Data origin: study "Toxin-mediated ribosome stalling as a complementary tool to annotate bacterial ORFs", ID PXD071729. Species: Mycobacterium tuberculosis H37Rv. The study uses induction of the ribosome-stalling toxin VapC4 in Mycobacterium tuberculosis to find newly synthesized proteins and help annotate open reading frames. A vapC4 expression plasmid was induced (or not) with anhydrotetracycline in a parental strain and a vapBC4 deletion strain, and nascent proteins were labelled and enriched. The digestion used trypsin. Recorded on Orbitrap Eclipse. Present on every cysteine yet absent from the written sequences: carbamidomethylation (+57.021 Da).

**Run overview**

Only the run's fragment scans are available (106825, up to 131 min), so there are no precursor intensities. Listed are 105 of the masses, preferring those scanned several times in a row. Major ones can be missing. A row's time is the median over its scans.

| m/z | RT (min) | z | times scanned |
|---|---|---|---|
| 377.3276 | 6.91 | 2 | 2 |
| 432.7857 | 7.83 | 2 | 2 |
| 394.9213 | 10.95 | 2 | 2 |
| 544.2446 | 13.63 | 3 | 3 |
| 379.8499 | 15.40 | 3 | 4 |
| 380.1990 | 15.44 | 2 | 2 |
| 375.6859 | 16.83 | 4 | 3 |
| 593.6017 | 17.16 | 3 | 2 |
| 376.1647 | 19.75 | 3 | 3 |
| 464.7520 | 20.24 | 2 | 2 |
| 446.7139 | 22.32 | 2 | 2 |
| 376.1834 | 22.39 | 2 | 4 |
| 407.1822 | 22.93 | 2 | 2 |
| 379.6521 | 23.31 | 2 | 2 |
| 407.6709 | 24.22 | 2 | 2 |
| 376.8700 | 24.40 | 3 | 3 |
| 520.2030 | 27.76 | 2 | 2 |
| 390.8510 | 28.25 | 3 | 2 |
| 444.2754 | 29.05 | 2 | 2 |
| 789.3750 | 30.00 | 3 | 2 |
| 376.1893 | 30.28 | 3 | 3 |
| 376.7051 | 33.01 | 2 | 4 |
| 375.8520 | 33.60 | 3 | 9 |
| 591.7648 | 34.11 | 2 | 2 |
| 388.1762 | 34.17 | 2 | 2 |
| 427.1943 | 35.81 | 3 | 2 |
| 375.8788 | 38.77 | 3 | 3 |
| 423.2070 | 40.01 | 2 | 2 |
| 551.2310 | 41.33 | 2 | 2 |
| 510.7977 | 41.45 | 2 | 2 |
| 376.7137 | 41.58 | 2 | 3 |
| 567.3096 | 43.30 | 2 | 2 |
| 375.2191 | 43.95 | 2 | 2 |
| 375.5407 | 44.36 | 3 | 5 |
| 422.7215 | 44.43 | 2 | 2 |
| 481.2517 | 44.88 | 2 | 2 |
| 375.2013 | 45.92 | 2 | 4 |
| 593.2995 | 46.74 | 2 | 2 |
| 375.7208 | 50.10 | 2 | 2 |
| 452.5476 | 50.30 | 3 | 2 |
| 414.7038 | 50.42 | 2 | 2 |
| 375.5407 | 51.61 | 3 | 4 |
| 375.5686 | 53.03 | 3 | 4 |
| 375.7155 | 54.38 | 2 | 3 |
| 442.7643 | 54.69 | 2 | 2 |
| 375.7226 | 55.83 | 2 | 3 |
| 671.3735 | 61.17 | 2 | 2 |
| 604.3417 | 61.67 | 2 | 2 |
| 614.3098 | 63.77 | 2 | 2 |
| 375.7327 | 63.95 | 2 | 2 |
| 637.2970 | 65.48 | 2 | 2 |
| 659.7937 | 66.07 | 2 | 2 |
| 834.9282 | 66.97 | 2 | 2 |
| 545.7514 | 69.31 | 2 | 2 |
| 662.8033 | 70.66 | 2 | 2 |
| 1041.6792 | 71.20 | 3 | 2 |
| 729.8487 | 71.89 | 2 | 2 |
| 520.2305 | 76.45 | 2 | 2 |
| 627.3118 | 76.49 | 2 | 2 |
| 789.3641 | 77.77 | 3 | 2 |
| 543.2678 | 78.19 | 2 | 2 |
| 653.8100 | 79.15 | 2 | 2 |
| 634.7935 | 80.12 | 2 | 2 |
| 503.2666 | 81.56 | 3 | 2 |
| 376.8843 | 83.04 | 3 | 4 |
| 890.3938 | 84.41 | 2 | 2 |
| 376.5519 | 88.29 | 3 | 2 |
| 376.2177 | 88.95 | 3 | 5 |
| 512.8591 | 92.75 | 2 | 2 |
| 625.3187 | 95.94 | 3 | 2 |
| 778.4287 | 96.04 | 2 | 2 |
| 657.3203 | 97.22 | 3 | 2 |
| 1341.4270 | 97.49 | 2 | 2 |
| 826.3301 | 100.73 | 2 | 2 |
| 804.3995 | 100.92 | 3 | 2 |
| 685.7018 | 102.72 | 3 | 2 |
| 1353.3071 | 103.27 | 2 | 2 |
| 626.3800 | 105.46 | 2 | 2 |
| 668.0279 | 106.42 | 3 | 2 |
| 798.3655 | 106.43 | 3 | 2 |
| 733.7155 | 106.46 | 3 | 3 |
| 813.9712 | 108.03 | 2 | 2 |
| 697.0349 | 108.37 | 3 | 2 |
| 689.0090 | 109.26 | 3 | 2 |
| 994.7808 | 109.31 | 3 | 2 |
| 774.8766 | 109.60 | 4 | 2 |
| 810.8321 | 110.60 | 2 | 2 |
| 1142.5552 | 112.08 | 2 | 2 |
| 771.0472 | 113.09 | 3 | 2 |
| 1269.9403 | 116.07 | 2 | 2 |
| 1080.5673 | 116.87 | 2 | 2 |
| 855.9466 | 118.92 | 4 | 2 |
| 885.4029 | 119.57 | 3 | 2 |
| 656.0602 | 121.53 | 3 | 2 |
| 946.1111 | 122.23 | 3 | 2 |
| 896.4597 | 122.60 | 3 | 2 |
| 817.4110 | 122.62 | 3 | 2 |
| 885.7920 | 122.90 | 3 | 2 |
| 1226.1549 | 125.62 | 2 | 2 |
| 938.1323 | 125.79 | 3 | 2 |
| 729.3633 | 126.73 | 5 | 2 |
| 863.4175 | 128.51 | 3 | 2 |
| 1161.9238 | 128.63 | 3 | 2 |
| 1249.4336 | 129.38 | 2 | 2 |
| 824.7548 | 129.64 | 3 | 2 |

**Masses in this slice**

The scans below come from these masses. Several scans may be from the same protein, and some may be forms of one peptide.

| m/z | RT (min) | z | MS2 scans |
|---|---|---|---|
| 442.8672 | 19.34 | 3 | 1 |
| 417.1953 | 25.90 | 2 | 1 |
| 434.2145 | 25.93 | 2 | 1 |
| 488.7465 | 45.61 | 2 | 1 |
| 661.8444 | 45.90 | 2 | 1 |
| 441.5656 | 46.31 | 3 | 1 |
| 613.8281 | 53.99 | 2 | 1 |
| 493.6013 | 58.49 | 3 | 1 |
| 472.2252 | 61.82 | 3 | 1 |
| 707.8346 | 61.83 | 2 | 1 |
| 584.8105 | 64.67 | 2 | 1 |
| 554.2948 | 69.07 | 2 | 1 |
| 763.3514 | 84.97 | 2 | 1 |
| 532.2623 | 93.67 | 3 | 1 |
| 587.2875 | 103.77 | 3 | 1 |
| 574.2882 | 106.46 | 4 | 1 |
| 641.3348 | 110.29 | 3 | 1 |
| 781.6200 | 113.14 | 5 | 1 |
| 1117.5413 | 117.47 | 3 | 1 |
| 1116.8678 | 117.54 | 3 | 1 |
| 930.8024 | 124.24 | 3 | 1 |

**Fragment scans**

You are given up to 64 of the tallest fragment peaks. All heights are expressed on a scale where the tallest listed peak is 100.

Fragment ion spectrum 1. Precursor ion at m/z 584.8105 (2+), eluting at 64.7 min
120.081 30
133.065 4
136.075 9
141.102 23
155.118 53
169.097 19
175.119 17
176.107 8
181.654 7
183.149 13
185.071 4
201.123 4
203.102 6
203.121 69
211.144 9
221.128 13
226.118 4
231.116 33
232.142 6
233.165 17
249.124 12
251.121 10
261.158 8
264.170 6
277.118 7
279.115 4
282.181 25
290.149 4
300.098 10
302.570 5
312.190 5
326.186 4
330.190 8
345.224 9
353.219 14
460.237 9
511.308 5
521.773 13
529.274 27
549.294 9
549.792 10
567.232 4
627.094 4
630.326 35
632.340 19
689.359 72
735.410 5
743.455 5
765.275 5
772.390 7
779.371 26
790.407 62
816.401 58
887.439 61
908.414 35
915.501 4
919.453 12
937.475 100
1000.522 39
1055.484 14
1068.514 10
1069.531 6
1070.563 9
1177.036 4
Best hit: APLAWTPQER - 99%
Protein: Uncharacterized protein (A4S10_00129, A0A066RU84)
Explained peaks:
* 175.119 = y1
* 529.274 = y4
* 630.326 = y5
* 816.401 = y6
* 887.439 = y7
* 1000.522 = y8
* 549.294 = y9²⁺
* 169.097 = b2
* 282.181 = b3
* 353.219 = b4
* 264.170 = b3-H2O
* 141.102 = a2
* 549.792 = y9²⁺ 13C
Likely co-fragmented peptide: VMFTGGTEIGR/2 at m/z 584.30, with b2 231.116, y2 232.142, y3 345.224, y6 632.340, y7 689.359, y8 790.407, y9 937.475, y10 1068.514

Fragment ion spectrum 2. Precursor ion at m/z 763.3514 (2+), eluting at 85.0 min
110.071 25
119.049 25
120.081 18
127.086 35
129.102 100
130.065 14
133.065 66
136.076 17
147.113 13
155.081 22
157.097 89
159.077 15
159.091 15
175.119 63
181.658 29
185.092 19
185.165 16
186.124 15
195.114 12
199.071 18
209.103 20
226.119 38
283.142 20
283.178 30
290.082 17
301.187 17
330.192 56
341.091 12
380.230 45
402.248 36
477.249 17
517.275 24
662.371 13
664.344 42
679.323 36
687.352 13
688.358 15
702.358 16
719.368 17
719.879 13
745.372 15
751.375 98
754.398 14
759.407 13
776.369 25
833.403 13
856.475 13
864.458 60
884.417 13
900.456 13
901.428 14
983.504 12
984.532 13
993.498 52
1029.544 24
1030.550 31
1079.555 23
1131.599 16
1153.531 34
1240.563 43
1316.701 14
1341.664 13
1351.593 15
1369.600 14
Best hit: GVESCELSFDNLR - 99%
Protein: Probable acyl-CoA dehydrogenase FadE3 (fadE3, P96397)
Explained peaks:
* 175.119 = y1
* 402.248 = y3
* 517.275 = y4
* 664.344 = y5
* 751.375 = y6
* 864.458 = y7
* 993.498 = y8
* 1153.531 = y9
* 1240.563 = y10
* 1369.600 = y11
* 157.097 = b2
* 1351.593 = b12
* 129.102 = a2
* 290.082 = internal CE
* 120.081 = immonium F

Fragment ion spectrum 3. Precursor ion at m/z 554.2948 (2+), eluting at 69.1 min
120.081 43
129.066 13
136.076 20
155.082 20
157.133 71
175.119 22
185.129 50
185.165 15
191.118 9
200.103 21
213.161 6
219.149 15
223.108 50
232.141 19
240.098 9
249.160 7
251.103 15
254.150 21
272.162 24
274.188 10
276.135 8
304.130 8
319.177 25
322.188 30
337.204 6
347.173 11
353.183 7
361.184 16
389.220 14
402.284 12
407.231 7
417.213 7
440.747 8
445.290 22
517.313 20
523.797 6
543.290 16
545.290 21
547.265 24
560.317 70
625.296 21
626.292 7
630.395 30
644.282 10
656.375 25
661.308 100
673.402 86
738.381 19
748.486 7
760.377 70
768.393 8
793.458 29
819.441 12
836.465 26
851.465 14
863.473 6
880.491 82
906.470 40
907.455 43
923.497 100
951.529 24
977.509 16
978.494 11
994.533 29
Best hit: QQLLSTDFR - 90%
Protein: Uncharacterized HTH-type transcriptional regulator Rv0196 (Rv0196, P9WME1)
Explained peaks:
* 175.119 = y1
* 322.188 = y2
* 625.296 = y5
* 738.381 = y6
* 851.465 = y7
* 361.184 = y6-NH3²⁺
* 240.098 = b2-NH3
* 353.183 = b3-NH3
* 768.393 = b7-H2O
* 545.290 = precursor-H2O²⁺
* 120.081 = immonium F

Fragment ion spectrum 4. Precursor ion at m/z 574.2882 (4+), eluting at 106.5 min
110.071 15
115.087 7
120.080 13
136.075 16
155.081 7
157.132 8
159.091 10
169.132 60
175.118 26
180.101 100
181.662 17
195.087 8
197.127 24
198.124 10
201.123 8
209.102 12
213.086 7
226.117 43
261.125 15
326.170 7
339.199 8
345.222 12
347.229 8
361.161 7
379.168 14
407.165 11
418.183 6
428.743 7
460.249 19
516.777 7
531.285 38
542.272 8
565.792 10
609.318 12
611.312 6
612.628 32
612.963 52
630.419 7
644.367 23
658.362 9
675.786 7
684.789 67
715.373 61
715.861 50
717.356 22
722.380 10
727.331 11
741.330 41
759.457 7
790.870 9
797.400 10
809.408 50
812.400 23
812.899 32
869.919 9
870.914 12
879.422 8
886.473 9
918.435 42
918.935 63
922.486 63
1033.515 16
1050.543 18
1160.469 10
Best hit: LM[Oxidation]PVPDGHPDVFDREWPLR picked at isotope +2 - 90%
Protein: Conserved protein (Rv0466, O53751)
Explained peaks:
* 175.118 = y1
* 428.743 = y6²⁺
* 609.318 = y9²⁺
* 715.373 = y11²⁺
* 812.400 = y13²⁺
* 869.919 = y14²⁺
* 918.435 = y15²⁺
* 612.628 = y15³⁺
* 261.125 = b2
* 197.127 = b2-CH4SO
* 110.071 = immonium H
* 120.080 = immonium F
* 159.091 = immonium W
* 612.963 = y15³⁺ 13C
* 812.899 = y13²⁺ 13C
* 918.935 = y15²⁺ 13C

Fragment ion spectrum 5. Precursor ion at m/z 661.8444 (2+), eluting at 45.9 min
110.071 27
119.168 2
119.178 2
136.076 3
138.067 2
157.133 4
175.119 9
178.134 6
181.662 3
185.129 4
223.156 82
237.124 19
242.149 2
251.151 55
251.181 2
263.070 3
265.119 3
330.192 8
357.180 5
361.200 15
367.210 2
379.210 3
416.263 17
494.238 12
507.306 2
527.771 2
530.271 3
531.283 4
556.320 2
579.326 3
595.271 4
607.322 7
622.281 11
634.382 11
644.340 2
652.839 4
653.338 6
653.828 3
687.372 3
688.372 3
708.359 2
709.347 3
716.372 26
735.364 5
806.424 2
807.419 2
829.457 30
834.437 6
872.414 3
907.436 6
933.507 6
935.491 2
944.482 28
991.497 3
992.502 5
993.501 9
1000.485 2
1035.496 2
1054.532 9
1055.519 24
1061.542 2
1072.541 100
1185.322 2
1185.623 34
Best hit: HIQDIGQDQLR - 99%
Protein: Conserved protein (Rv0466, O53751)
Explained peaks:
* 175.119 = y1
* 416.263 = y3
* 716.372 = y6
* 829.457 = y7
* 944.482 = y8
* 1072.541 = y9
* 1185.623 = y10
* 251.151 = b2
* 379.210 = b3
* 494.238 = b4
* 607.322 = b5
* 907.436 = b8
* 1035.496 = b9
* 1054.532 = y9-H2O
* 1055.519 = y9-NH3
* 527.771 = y9-H2O²⁺
* 361.200 = b3-H2O
* 223.156 = a2
* 579.326 = a5
* 652.839 = precursor-H2O²⁺
* 653.338 = precursor-NH3²⁺
* 242.149 = internal IQ
* 357.180 = internal IQD
* 110.071 = immonium H

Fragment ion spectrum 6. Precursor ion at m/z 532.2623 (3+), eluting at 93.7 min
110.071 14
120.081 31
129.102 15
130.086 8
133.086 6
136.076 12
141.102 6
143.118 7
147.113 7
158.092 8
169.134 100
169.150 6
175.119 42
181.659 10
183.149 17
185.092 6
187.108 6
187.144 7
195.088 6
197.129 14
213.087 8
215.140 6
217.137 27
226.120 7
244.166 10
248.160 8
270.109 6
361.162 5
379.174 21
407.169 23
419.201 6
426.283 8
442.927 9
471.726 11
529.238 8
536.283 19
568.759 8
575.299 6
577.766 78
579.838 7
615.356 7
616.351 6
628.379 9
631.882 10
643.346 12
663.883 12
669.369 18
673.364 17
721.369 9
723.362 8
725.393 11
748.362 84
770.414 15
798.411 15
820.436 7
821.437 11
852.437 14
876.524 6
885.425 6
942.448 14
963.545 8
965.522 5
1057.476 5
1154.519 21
Best hit: LMPVPDGHPDVFDR - 99%
Protein: Conserved protein (Rv0466, O53751)
Explained peaks:
* 175.119 = y1
* 536.283 = y4
* 748.362 = y6
* 885.425 = y7
* 942.448 = y8
* 471.726 = y8²⁺
* 1057.476 = y9
* 529.238 = y9²⁺
* 1154.519 = y10
* 577.766 = y10²⁺
* 158.092 = y1-NH3
* 419.201 = y3-H2O
* 568.759 = y10-H2O²⁺
* 217.137 = a2
* 169.134 = internal PV-CO
* 185.092 = internal PD-CO
* 195.088 = internal GH
* 197.129 = internal PV
* 213.087 = internal PD
* 270.109 = internal PDG
* 407.169 = internal PDGH
* 110.071 = immonium H
* 120.081 = immonium F

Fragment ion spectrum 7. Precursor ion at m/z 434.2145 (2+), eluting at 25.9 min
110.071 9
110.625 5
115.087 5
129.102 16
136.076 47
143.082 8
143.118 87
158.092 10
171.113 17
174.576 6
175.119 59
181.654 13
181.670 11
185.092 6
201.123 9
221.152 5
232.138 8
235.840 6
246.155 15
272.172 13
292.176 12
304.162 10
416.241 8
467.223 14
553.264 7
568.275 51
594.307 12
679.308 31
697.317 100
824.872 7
Best hit: AVETYER - 99%
Protein: Ribonuclease VapC40 (vapC40, P9WF61)
Explained peaks:
* 175.119 = y1
* 304.162 = y2
* 467.223 = y3
* 568.275 = y4
* 697.317 = y5
* 171.113 = b2
* 158.092 = y1-NH3
* 679.308 = y5-H2O
* 143.118 = a2
* 136.076 = immonium Y

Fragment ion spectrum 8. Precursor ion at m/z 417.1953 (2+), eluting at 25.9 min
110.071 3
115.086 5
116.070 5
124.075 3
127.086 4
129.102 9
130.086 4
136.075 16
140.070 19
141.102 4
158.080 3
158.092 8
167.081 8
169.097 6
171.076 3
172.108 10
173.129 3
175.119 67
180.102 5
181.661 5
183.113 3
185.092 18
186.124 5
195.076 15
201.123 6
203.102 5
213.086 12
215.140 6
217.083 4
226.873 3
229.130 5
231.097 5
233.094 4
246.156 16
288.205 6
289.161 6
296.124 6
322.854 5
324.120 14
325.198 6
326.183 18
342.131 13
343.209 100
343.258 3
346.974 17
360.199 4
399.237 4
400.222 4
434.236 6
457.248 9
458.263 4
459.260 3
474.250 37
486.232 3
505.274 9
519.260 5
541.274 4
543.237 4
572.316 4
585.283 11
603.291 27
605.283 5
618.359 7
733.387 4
Best hit: ETEMPAR - 99%
Protein: Conserved protein (Rv0466, O53751)
Explained peaks:
* 175.119 = y1
* 246.156 = y2
* 343.209 = y3
* 474.250 = y4
* 603.291 = y5
* 231.097 = b2
* 158.092 = y1-NH3
* 229.130 = y2-NH3
* 325.198 = y3-H2O
* 326.183 = y3-NH3
* 585.283 = y5-H2O
* 213.086 = b2-H2O
* 342.131 = b3-H2O
* 203.102 = a2
* 141.102 = internal PA-CO
* 169.097 = internal PA
Likely co-fragmented peptide: TDLAGTTR/2 at m/z 417.72, with b2 217.083, y4 434.236, y5 505.274, y6 618.359, y7 733.387

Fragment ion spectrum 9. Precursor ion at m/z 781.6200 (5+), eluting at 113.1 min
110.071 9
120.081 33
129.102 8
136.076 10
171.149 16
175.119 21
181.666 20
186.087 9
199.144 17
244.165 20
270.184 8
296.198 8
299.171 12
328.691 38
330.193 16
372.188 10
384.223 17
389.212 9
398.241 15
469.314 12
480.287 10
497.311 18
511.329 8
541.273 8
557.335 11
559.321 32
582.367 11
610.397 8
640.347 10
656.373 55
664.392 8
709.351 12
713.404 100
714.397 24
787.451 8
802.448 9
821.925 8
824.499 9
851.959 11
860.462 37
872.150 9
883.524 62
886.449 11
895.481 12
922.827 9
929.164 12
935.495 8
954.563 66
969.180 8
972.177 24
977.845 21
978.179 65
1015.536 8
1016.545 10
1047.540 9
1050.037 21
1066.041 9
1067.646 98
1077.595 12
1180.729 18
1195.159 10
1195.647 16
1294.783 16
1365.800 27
Best hit: VTIEHEAPVALGDKLEIISHVHPAGSTEIFGPGLVDR - 90%
Protein: Conserved protein (Rv0466, O53751)
Explained peaks:
* 175.119 = y1
* 389.212 = y3
* 559.321 = y5
* 656.373 = y6
* 328.691 = y6²⁺
* 713.404 = y7
* 860.462 = y8
* 709.351 = b6
* 1047.540 = b10
* 851.959 = b16²⁺
* 1195.159 = b22²⁺
* 872.150 = b25³⁺
* 977.845 = b28³⁺
* 1015.536 = b29³⁺
* 372.188 = y3-NH3
* 296.198 = b3-H2O
* 110.071 = immonium H
* 120.081 = immonium F
* 978.179 = b28³⁺ 13C
Likely co-fragmented peptide: VVANILAGLGVIAEPK/2 at m/z 782.48, with b2 199.144, y2 244.165, b3 270.184, b4 384.223, b5 497.311, b6 610.397, y9 883.524, y10 954.563, y11 1067.646, y12 1180.729

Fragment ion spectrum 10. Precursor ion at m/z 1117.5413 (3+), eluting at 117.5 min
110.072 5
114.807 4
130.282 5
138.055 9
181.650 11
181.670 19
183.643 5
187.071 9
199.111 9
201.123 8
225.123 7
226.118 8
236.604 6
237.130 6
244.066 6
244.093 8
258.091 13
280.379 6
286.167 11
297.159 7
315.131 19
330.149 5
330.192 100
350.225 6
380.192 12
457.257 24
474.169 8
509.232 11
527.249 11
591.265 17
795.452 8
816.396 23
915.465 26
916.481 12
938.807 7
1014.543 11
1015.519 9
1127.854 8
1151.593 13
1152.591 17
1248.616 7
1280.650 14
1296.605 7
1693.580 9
Best hit: ADQLGGPTPCSEWTINDLIEHVVGGNEQVGR picked at isotope +2 - 90%
Protein: Uncharacterized protein Rv0738 (Rv0738, P9WKS3)
Explained peaks:
* 380.192 = y7²⁺
* 816.396 = y8
* 915.465 = y9
* 1014.543 = y10
* 1151.593 = y11
* 1280.650 = y12
* 187.071 = b2
* 315.131 = b3
* 1296.605 = y23-NH3²⁺
* 474.169 = internal PCSE
* 110.072 = immonium H
* 1152.591 = y11 13C

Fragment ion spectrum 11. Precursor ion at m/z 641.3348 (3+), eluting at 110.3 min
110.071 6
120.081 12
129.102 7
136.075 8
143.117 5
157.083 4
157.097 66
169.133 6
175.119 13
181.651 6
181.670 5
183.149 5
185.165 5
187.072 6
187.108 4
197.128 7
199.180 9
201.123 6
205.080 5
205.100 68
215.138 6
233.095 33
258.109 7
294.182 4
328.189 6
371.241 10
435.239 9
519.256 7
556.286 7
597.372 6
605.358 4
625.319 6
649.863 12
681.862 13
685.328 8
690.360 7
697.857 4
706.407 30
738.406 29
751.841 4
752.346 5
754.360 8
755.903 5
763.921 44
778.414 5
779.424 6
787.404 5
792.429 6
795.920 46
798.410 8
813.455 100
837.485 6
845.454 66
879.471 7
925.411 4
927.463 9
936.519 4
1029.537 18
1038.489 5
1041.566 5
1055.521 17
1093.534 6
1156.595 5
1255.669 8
Best hit: TMVDLIRPIEFGDM[Oxidation]LR - 99%
Protein: Conserved protein (Rv0466, O53751)
Explained peaks:
* 175.119 = y1
* 435.239 = y3
* 754.360 = y6
* 1093.534 = y9
* 625.319 = y10²⁺
* 681.862 = y11²⁺
* 738.406 = y12²⁺
* 795.920 = y13²⁺
* 845.454 = y14²⁺
* 233.095 = b2
* 371.241 = y3-CH4SO
* 690.360 = y6-CH4SO
* 1029.537 = y9-CH4SO
* 649.863 = y11-CH4SO²⁺
* 706.407 = y12-CH4SO²⁺
* 763.921 = y13-CH4SO²⁺
* 787.404 = y13-NH3²⁺
* 813.455 = y14-CH4SO²⁺
* 205.100 = a2
* 328.189 = internal VDL
* 120.081 = immonium F

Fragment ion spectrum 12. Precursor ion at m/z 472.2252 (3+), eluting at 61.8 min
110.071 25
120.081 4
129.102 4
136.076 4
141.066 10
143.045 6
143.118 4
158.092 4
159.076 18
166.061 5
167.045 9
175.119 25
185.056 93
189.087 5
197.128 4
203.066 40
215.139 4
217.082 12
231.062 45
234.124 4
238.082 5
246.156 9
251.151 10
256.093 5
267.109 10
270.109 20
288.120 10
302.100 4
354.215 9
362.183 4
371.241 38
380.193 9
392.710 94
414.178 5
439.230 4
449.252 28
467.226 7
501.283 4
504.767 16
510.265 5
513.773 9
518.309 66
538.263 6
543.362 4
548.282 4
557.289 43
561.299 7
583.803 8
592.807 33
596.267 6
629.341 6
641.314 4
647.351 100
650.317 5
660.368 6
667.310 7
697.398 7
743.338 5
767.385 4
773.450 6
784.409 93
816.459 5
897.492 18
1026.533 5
Best hit: DDASEIHEFPVR - 99%
Protein: Conserved protein (Rv0466, O53751)
Explained peaks:
* 175.119 = y1
* 371.241 = y3
* 518.309 = y4
* 647.351 = y5
* 784.409 = y6
* 392.710 = y6²⁺
* 897.492 = y7
* 449.252 = y7²⁺
* 1026.533 = y8
* 513.773 = y8²⁺
* 557.289 = y9²⁺
* 592.807 = y10²⁺
* 650.317 = y11²⁺
* 231.062 = b2
* 302.100 = b3
* 158.092 = y1-NH3
* 354.215 = y3-NH3
* 501.283 = y4-NH3
* 629.341 = y5-H2O
* 767.385 = y6-NH3
* 504.767 = y8-H2O²⁺
* 548.282 = y9-H2O²⁺
* 583.803 = y10-H2O²⁺
* 641.314 = y11-H2O²⁺
* 203.066 = a2
* 141.066 = internal AS-H2O
* 159.076 = internal AS
* 189.087 = internal SE-CO
* 197.128 = internal PV
* 217.082 = internal SE
* 251.151 = internal IH
* 267.109 = internal HE
* 270.109 = internal ASE-H2O
* 288.120 = internal ASE
* 362.183 = internal EIH-H2O
* 380.193 = internal EIH
* 414.178 = internal HEF
* 467.226 = internal SEIH
* 110.071 = immonium H
* 120.081 = immonium F

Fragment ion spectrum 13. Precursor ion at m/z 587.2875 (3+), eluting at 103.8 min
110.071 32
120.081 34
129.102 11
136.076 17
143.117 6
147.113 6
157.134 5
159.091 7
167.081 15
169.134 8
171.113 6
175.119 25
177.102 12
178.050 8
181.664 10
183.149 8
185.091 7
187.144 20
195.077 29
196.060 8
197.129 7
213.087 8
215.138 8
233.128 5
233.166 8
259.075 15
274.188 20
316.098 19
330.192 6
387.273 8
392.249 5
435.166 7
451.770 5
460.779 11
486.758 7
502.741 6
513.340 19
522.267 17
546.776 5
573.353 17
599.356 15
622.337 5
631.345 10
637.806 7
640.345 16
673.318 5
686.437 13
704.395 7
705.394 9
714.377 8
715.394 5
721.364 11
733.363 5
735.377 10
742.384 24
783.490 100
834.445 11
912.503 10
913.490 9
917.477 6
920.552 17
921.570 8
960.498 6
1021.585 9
Best hit: EM[Oxidation]GFEETHPLWIVR - 99%
Protein: Conserved protein (Rv0466, O53751)
Explained peaks:
* 175.119 = y1
* 274.188 = y2
* 387.273 = y3
* 573.353 = y4
* 686.437 = y5
* 783.490 = y6
* 392.249 = y6²⁺
* 920.552 = y7
* 460.779 = y7²⁺
* 640.345 = y10²⁺
* 742.384 = y12²⁺
* 631.345 = y10-H2O²⁺
* 213.087 = b2-CH4SO
* 259.075 = b2-H2O
* 316.098 = b3-H2O
* 110.071 = immonium H
* 120.081 = immonium F
* 159.091 = immonium W

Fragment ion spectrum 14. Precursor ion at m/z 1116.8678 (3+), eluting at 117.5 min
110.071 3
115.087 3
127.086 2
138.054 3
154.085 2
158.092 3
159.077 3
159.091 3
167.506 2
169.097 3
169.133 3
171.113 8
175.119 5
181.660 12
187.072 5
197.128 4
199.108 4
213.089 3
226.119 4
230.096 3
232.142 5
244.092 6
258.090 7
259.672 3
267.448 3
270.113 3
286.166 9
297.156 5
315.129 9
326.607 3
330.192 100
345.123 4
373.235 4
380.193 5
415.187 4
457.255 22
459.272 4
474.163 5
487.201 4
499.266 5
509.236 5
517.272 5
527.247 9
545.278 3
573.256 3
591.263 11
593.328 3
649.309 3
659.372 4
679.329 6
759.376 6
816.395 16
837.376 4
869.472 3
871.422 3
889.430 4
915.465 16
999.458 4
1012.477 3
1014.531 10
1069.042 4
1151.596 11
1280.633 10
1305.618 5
Best hit: ADQLGGPTPCSEWTINDLIEHVVGGNEQVGR - 90%
Protein: Uncharacterized protein Rv0738 (Rv0738, P9WKS3)
Explained peaks:
* 175.119 = y1
* 232.142 = y2
* 459.272 = y4
* 759.376 = y7
* 380.193 = y7²⁺
* 816.395 = y8
* 915.465 = y9
* 1014.531 = y10
* 1151.596 = y11
* 1280.633 = y12
* 187.072 = b2
* 315.129 = b3
* 158.092 = y1-NH3
* 159.077 = a2
* 345.123 = internal PCS
* 474.163 = internal PCSE
* 110.071 = immonium H
* 159.091 = immonium W

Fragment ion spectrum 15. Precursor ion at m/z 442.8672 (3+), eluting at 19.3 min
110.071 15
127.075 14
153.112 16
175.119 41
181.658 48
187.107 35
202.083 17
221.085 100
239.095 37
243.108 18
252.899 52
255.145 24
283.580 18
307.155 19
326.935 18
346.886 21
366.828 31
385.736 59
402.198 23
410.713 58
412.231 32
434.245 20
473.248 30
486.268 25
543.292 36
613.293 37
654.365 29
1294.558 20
Best hit: not identified

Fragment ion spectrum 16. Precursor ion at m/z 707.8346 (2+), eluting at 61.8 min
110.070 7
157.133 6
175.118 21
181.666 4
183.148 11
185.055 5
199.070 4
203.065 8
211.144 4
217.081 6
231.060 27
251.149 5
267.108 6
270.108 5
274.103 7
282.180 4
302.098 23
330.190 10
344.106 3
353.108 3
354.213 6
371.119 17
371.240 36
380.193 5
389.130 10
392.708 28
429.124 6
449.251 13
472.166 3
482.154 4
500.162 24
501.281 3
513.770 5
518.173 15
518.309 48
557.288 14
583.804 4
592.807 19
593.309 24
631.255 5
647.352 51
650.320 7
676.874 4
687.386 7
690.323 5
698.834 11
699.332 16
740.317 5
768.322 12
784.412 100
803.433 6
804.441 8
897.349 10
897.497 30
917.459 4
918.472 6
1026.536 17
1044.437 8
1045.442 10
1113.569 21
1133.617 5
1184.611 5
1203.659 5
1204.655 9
The same neutral mass as scan 12, at another charge and at about the same time. The peaks in common include that scan's y6²⁺, y7, y7²⁺, y8, y8²⁺, y9²⁺, y10²⁺ and y11²⁺.
Best hit: DDASEIHEFPVR - 99%
Protein: Conserved protein (Rv0466, O53751)
Explained peaks:
* 175.118 = y1
* 371.240 = y3
* 518.309 = y4
* 647.352 = y5
* 784.412 = y6
* 392.708 = y6²⁺
* 897.497 = y7
* 449.251 = y7²⁺
* 1026.536 = y8
* 513.770 = y8²⁺
* 1113.569 = y9
* 557.288 = y9²⁺
* 1184.611 = y10
* 592.807 = y10²⁺
* 650.320 = y11²⁺
* 231.060 = b2
* 302.098 = b3
* 389.130 = b4
* 518.173 = b5
* 631.255 = b6
* 768.322 = b7
* 354.213 = y3-NH3
* 501.281 = y4-NH3
* 583.804 = y10-H2O²⁺
* 371.119 = b4-H2O
* 500.162 = b5-H2O
* 203.065 = a2
* 274.103 = a3
* 740.317 = a7
* 698.834 = precursor-H2O²⁺
* 199.070 = internal SE-H2O
* 217.081 = internal SE
* 251.149 = internal IH
* 267.108 = internal HE
* 380.193 = internal EIH
* 110.070 = immonium H
* 593.309 = y10²⁺ 13C
* 699.332 = precursor-H2O²⁺ 13C

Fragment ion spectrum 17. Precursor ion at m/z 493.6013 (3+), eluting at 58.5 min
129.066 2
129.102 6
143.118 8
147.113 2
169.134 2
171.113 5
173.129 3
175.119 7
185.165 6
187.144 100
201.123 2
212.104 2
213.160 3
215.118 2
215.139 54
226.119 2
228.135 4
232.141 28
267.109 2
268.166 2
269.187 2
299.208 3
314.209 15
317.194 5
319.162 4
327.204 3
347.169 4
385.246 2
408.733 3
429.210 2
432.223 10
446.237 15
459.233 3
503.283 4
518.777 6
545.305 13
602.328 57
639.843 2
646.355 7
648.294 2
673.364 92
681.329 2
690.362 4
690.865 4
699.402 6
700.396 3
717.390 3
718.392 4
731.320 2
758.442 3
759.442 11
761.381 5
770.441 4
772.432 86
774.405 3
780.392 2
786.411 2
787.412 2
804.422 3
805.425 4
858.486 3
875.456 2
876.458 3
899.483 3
Best hit: VTIEHEAPVALGDK - 90%
Protein: Conserved protein (Rv0466, O53751)
Explained peaks:
* 147.113 = y1
* 319.162 = y3
* 503.283 = y5
* 699.402 = y7
* 770.441 = y8
* 899.483 = y9
* 518.777 = y10²⁺
* 639.843 = y12²⁺
* 690.362 = y13²⁺
* 201.123 = b2
* 314.209 = b3
* 780.392 = b7
* 129.102 = y1-H2O
* 173.129 = a2
* 690.865 = y13²⁺ 13C
Likely co-fragmented peptide: TLVAGVVDGR/2 at m/z 493.79, with y1 175.119, b2 215.139, y2 232.141, y3 347.169, b4 385.246, y4 446.237, y5 545.305, y6 602.328, y7 673.364, y8 772.432

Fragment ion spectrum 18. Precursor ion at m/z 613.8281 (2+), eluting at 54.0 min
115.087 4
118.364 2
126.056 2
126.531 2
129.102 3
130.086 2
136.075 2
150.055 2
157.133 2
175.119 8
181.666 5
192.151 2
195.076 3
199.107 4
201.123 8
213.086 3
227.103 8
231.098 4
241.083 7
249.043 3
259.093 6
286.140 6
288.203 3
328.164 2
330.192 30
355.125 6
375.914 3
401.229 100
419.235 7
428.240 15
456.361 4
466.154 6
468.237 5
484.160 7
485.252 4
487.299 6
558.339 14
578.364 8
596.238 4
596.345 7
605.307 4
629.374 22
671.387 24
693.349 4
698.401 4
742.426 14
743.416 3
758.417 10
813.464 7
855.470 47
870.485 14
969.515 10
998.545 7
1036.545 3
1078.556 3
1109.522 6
Best hit: DLGAGAAPGIAASR - 99%
Protein: Ribosomal RNA small subunit methyltransferase H (rsmH, P9WJP1)
Explained peaks:
* 175.119 = y1
* 671.387 = y7
* 742.426 = y8
* 813.464 = y9
* 870.485 = y10
* 998.545 = y12
* 286.140 = b3
* 201.123 = a2

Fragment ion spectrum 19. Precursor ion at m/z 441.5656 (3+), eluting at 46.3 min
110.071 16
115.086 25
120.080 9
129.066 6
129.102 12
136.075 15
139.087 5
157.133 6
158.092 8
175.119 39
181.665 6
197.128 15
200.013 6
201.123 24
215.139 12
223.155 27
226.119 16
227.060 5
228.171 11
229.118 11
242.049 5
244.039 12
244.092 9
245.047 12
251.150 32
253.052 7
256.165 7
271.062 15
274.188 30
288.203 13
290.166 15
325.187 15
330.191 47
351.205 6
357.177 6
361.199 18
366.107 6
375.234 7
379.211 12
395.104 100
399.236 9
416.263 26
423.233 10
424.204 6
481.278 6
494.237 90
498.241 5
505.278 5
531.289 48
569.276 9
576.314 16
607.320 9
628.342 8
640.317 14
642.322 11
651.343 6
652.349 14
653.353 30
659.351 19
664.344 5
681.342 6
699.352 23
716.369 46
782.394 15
Same neutral mass as scan 5, in a different charge state and at about the same time. The peaks in common include that scan's b2, b3, b4, b5, y1, y3 and y6.
Best hit: HIQDIGQDQLR - 99%
Protein: Conserved protein (Rv0466, O53751)
Explained peaks:
* 175.119 = y1
* 288.203 = y2
* 416.263 = y3
* 531.289 = y4
* 659.351 = y5
* 716.369 = y6
* 251.150 = b2
* 379.211 = b3
* 494.237 = b4
* 607.320 = b5
* 664.344 = b6
* 158.092 = y1-NH3
* 399.236 = y3-NH3
* 642.322 = y5-NH3
* 361.199 = b3-H2O
* 223.155 = a2
* 201.123 = internal DI-CO
* 229.118 = internal DI
* 244.092 = internal QD
* 357.177 = internal IQD
* 110.071 = immonium H

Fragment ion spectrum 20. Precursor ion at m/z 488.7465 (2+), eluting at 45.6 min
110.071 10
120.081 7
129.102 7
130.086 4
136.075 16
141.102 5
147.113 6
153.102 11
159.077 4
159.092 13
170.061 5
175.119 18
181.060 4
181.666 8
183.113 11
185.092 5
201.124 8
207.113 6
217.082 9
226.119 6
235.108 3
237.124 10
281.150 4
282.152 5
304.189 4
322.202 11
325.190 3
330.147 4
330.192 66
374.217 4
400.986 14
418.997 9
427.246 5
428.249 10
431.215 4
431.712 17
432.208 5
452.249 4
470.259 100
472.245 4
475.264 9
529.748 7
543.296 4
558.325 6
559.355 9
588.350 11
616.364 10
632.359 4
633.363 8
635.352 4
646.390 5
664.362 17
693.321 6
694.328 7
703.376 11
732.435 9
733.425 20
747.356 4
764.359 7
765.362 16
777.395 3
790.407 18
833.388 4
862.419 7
Best hit: WSDLTAQR - 90%
Protein: Uncharacterized HTH-type transcriptional regulator Rv0196 (Rv0196, P9WME1)
Explained peaks:
* 175.119 = y1
* 374.217 = y3
* 475.264 = y4
* 588.350 = y5
* 703.376 = y6
* 790.407 = y7
* 159.092 = immonium W

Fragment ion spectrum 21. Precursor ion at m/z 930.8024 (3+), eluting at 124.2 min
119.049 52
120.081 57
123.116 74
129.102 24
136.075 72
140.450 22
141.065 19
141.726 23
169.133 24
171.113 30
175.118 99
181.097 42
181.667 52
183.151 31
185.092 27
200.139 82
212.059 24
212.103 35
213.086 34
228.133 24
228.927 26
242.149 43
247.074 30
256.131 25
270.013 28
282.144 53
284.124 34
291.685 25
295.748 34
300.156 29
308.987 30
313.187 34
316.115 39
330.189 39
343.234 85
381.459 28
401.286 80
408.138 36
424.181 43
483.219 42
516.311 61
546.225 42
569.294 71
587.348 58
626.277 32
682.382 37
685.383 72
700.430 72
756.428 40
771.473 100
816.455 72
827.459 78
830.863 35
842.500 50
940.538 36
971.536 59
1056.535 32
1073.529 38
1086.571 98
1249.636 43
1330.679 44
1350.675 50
Best hit: MDPTTPLTAADIVNTYDEAALADILR - 99%
Protein: Ribosomal RNA small subunit methyltransferase H (rsmH, P9WJP1)
Explained peaks:
* 175.118 = y1
* 401.286 = y3
* 516.311 = y4
* 587.348 = y5
* 700.430 = y6
* 771.473 = y7
* 842.500 = y8
* 971.536 = y9
* 1086.571 = y10
* 1249.636 = y11
* 1350.675 = y12
* 247.074 = b2
* 546.225 = b5
* 282.144 = internal PTT-H2O
* 300.156 = internal PTT
* 316.115 = internal DEA
* 408.138 = internal YDE
* 569.294 = internal PLTAAD
* 136.075 = immonium Y

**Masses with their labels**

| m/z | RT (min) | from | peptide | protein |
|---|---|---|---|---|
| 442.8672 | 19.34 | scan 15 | unknown | - |
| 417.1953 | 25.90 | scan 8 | ETEMPAR | Conserved protein (O53751) |
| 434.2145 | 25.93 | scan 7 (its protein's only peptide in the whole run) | AVETYER | vapC40 (rests on one peptide) |
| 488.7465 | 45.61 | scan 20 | WSDLTAQR | Rv0196 |
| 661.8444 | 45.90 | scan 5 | HIQDIGQDQLR | Conserved protein (O53751) |
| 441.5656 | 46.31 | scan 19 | HIQDIGQDQLR | Conserved protein (O53751) |
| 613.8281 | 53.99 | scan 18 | DLGAGAAPGIAASR | rsmH |
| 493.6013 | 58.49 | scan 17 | VTIEHEAPVALGDK | Conserved protein (O53751) |
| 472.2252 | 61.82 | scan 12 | DDASEIHEFPVR | Conserved protein (O53751) |
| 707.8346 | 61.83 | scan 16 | DDASEIHEFPVR | Conserved protein (O53751) |
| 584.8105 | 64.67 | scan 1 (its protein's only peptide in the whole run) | APLAWTPQER | Uncharacterized protein (A0A066RU84) (rests on one peptide) |
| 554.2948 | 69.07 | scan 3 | QQLLSTDFR | Rv0196 |
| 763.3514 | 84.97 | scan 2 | GVESCELSFDNLR | fadE3 |
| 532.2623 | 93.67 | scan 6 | LMPVPDGHPDVFDR | Conserved protein (O53751) |
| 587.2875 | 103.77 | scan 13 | EM[Oxidation]GFEETHPLWIVR | Conserved protein (O53751) |
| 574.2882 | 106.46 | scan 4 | LM[Oxidation]PVPDGHPDVFDREWPLR picked at isotope +2 | Conserved protein (O53751) |
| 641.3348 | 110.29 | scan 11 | TMVDLIRPIEFGDM[Oxidation]LR | Conserved protein (O53751) |
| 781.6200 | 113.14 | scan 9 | VTIEHEAPVALGDKLEIISHVHPAGSTEIFGPGLVDR | Conserved protein (O53751) |
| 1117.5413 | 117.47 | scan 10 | ADQLGGPTPCSEWTINDLIEHVVGGNEQVGR picked at isotope +2 | Rv0738 |
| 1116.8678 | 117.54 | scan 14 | ADQLGGPTPCSEWTINDLIEHVVGGNEQVGR | Rv0738 |
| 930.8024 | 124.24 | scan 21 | MDPTTPLTAADIVNTYDEAALADILR | rsmH |

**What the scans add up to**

- Scans 3 and 20: 2 peptides of Uncharacterized HTH-type transcriptional regulator Rv0196 (Rv0196, P9WME1). These scans cover residues 86-94 and 129-136 of its 194 residues.
- Scans 4, 5, 6, 8, 9, 11, 12, 13, 16, 17 and 19: 9 peptides of Conserved protein (Rv0466, O53751). These scans cover residues 7-25, 43-67, 69-84, 123-129, 159-170 and 206-242 of its 264 residues.
- Scans 18 and 21: 2 peptides of Ribosomal RNA small subunit methyltransferase H (rsmH, P9WJP1). These scans cover residues 28-41 and 198-223 of its 396 residues.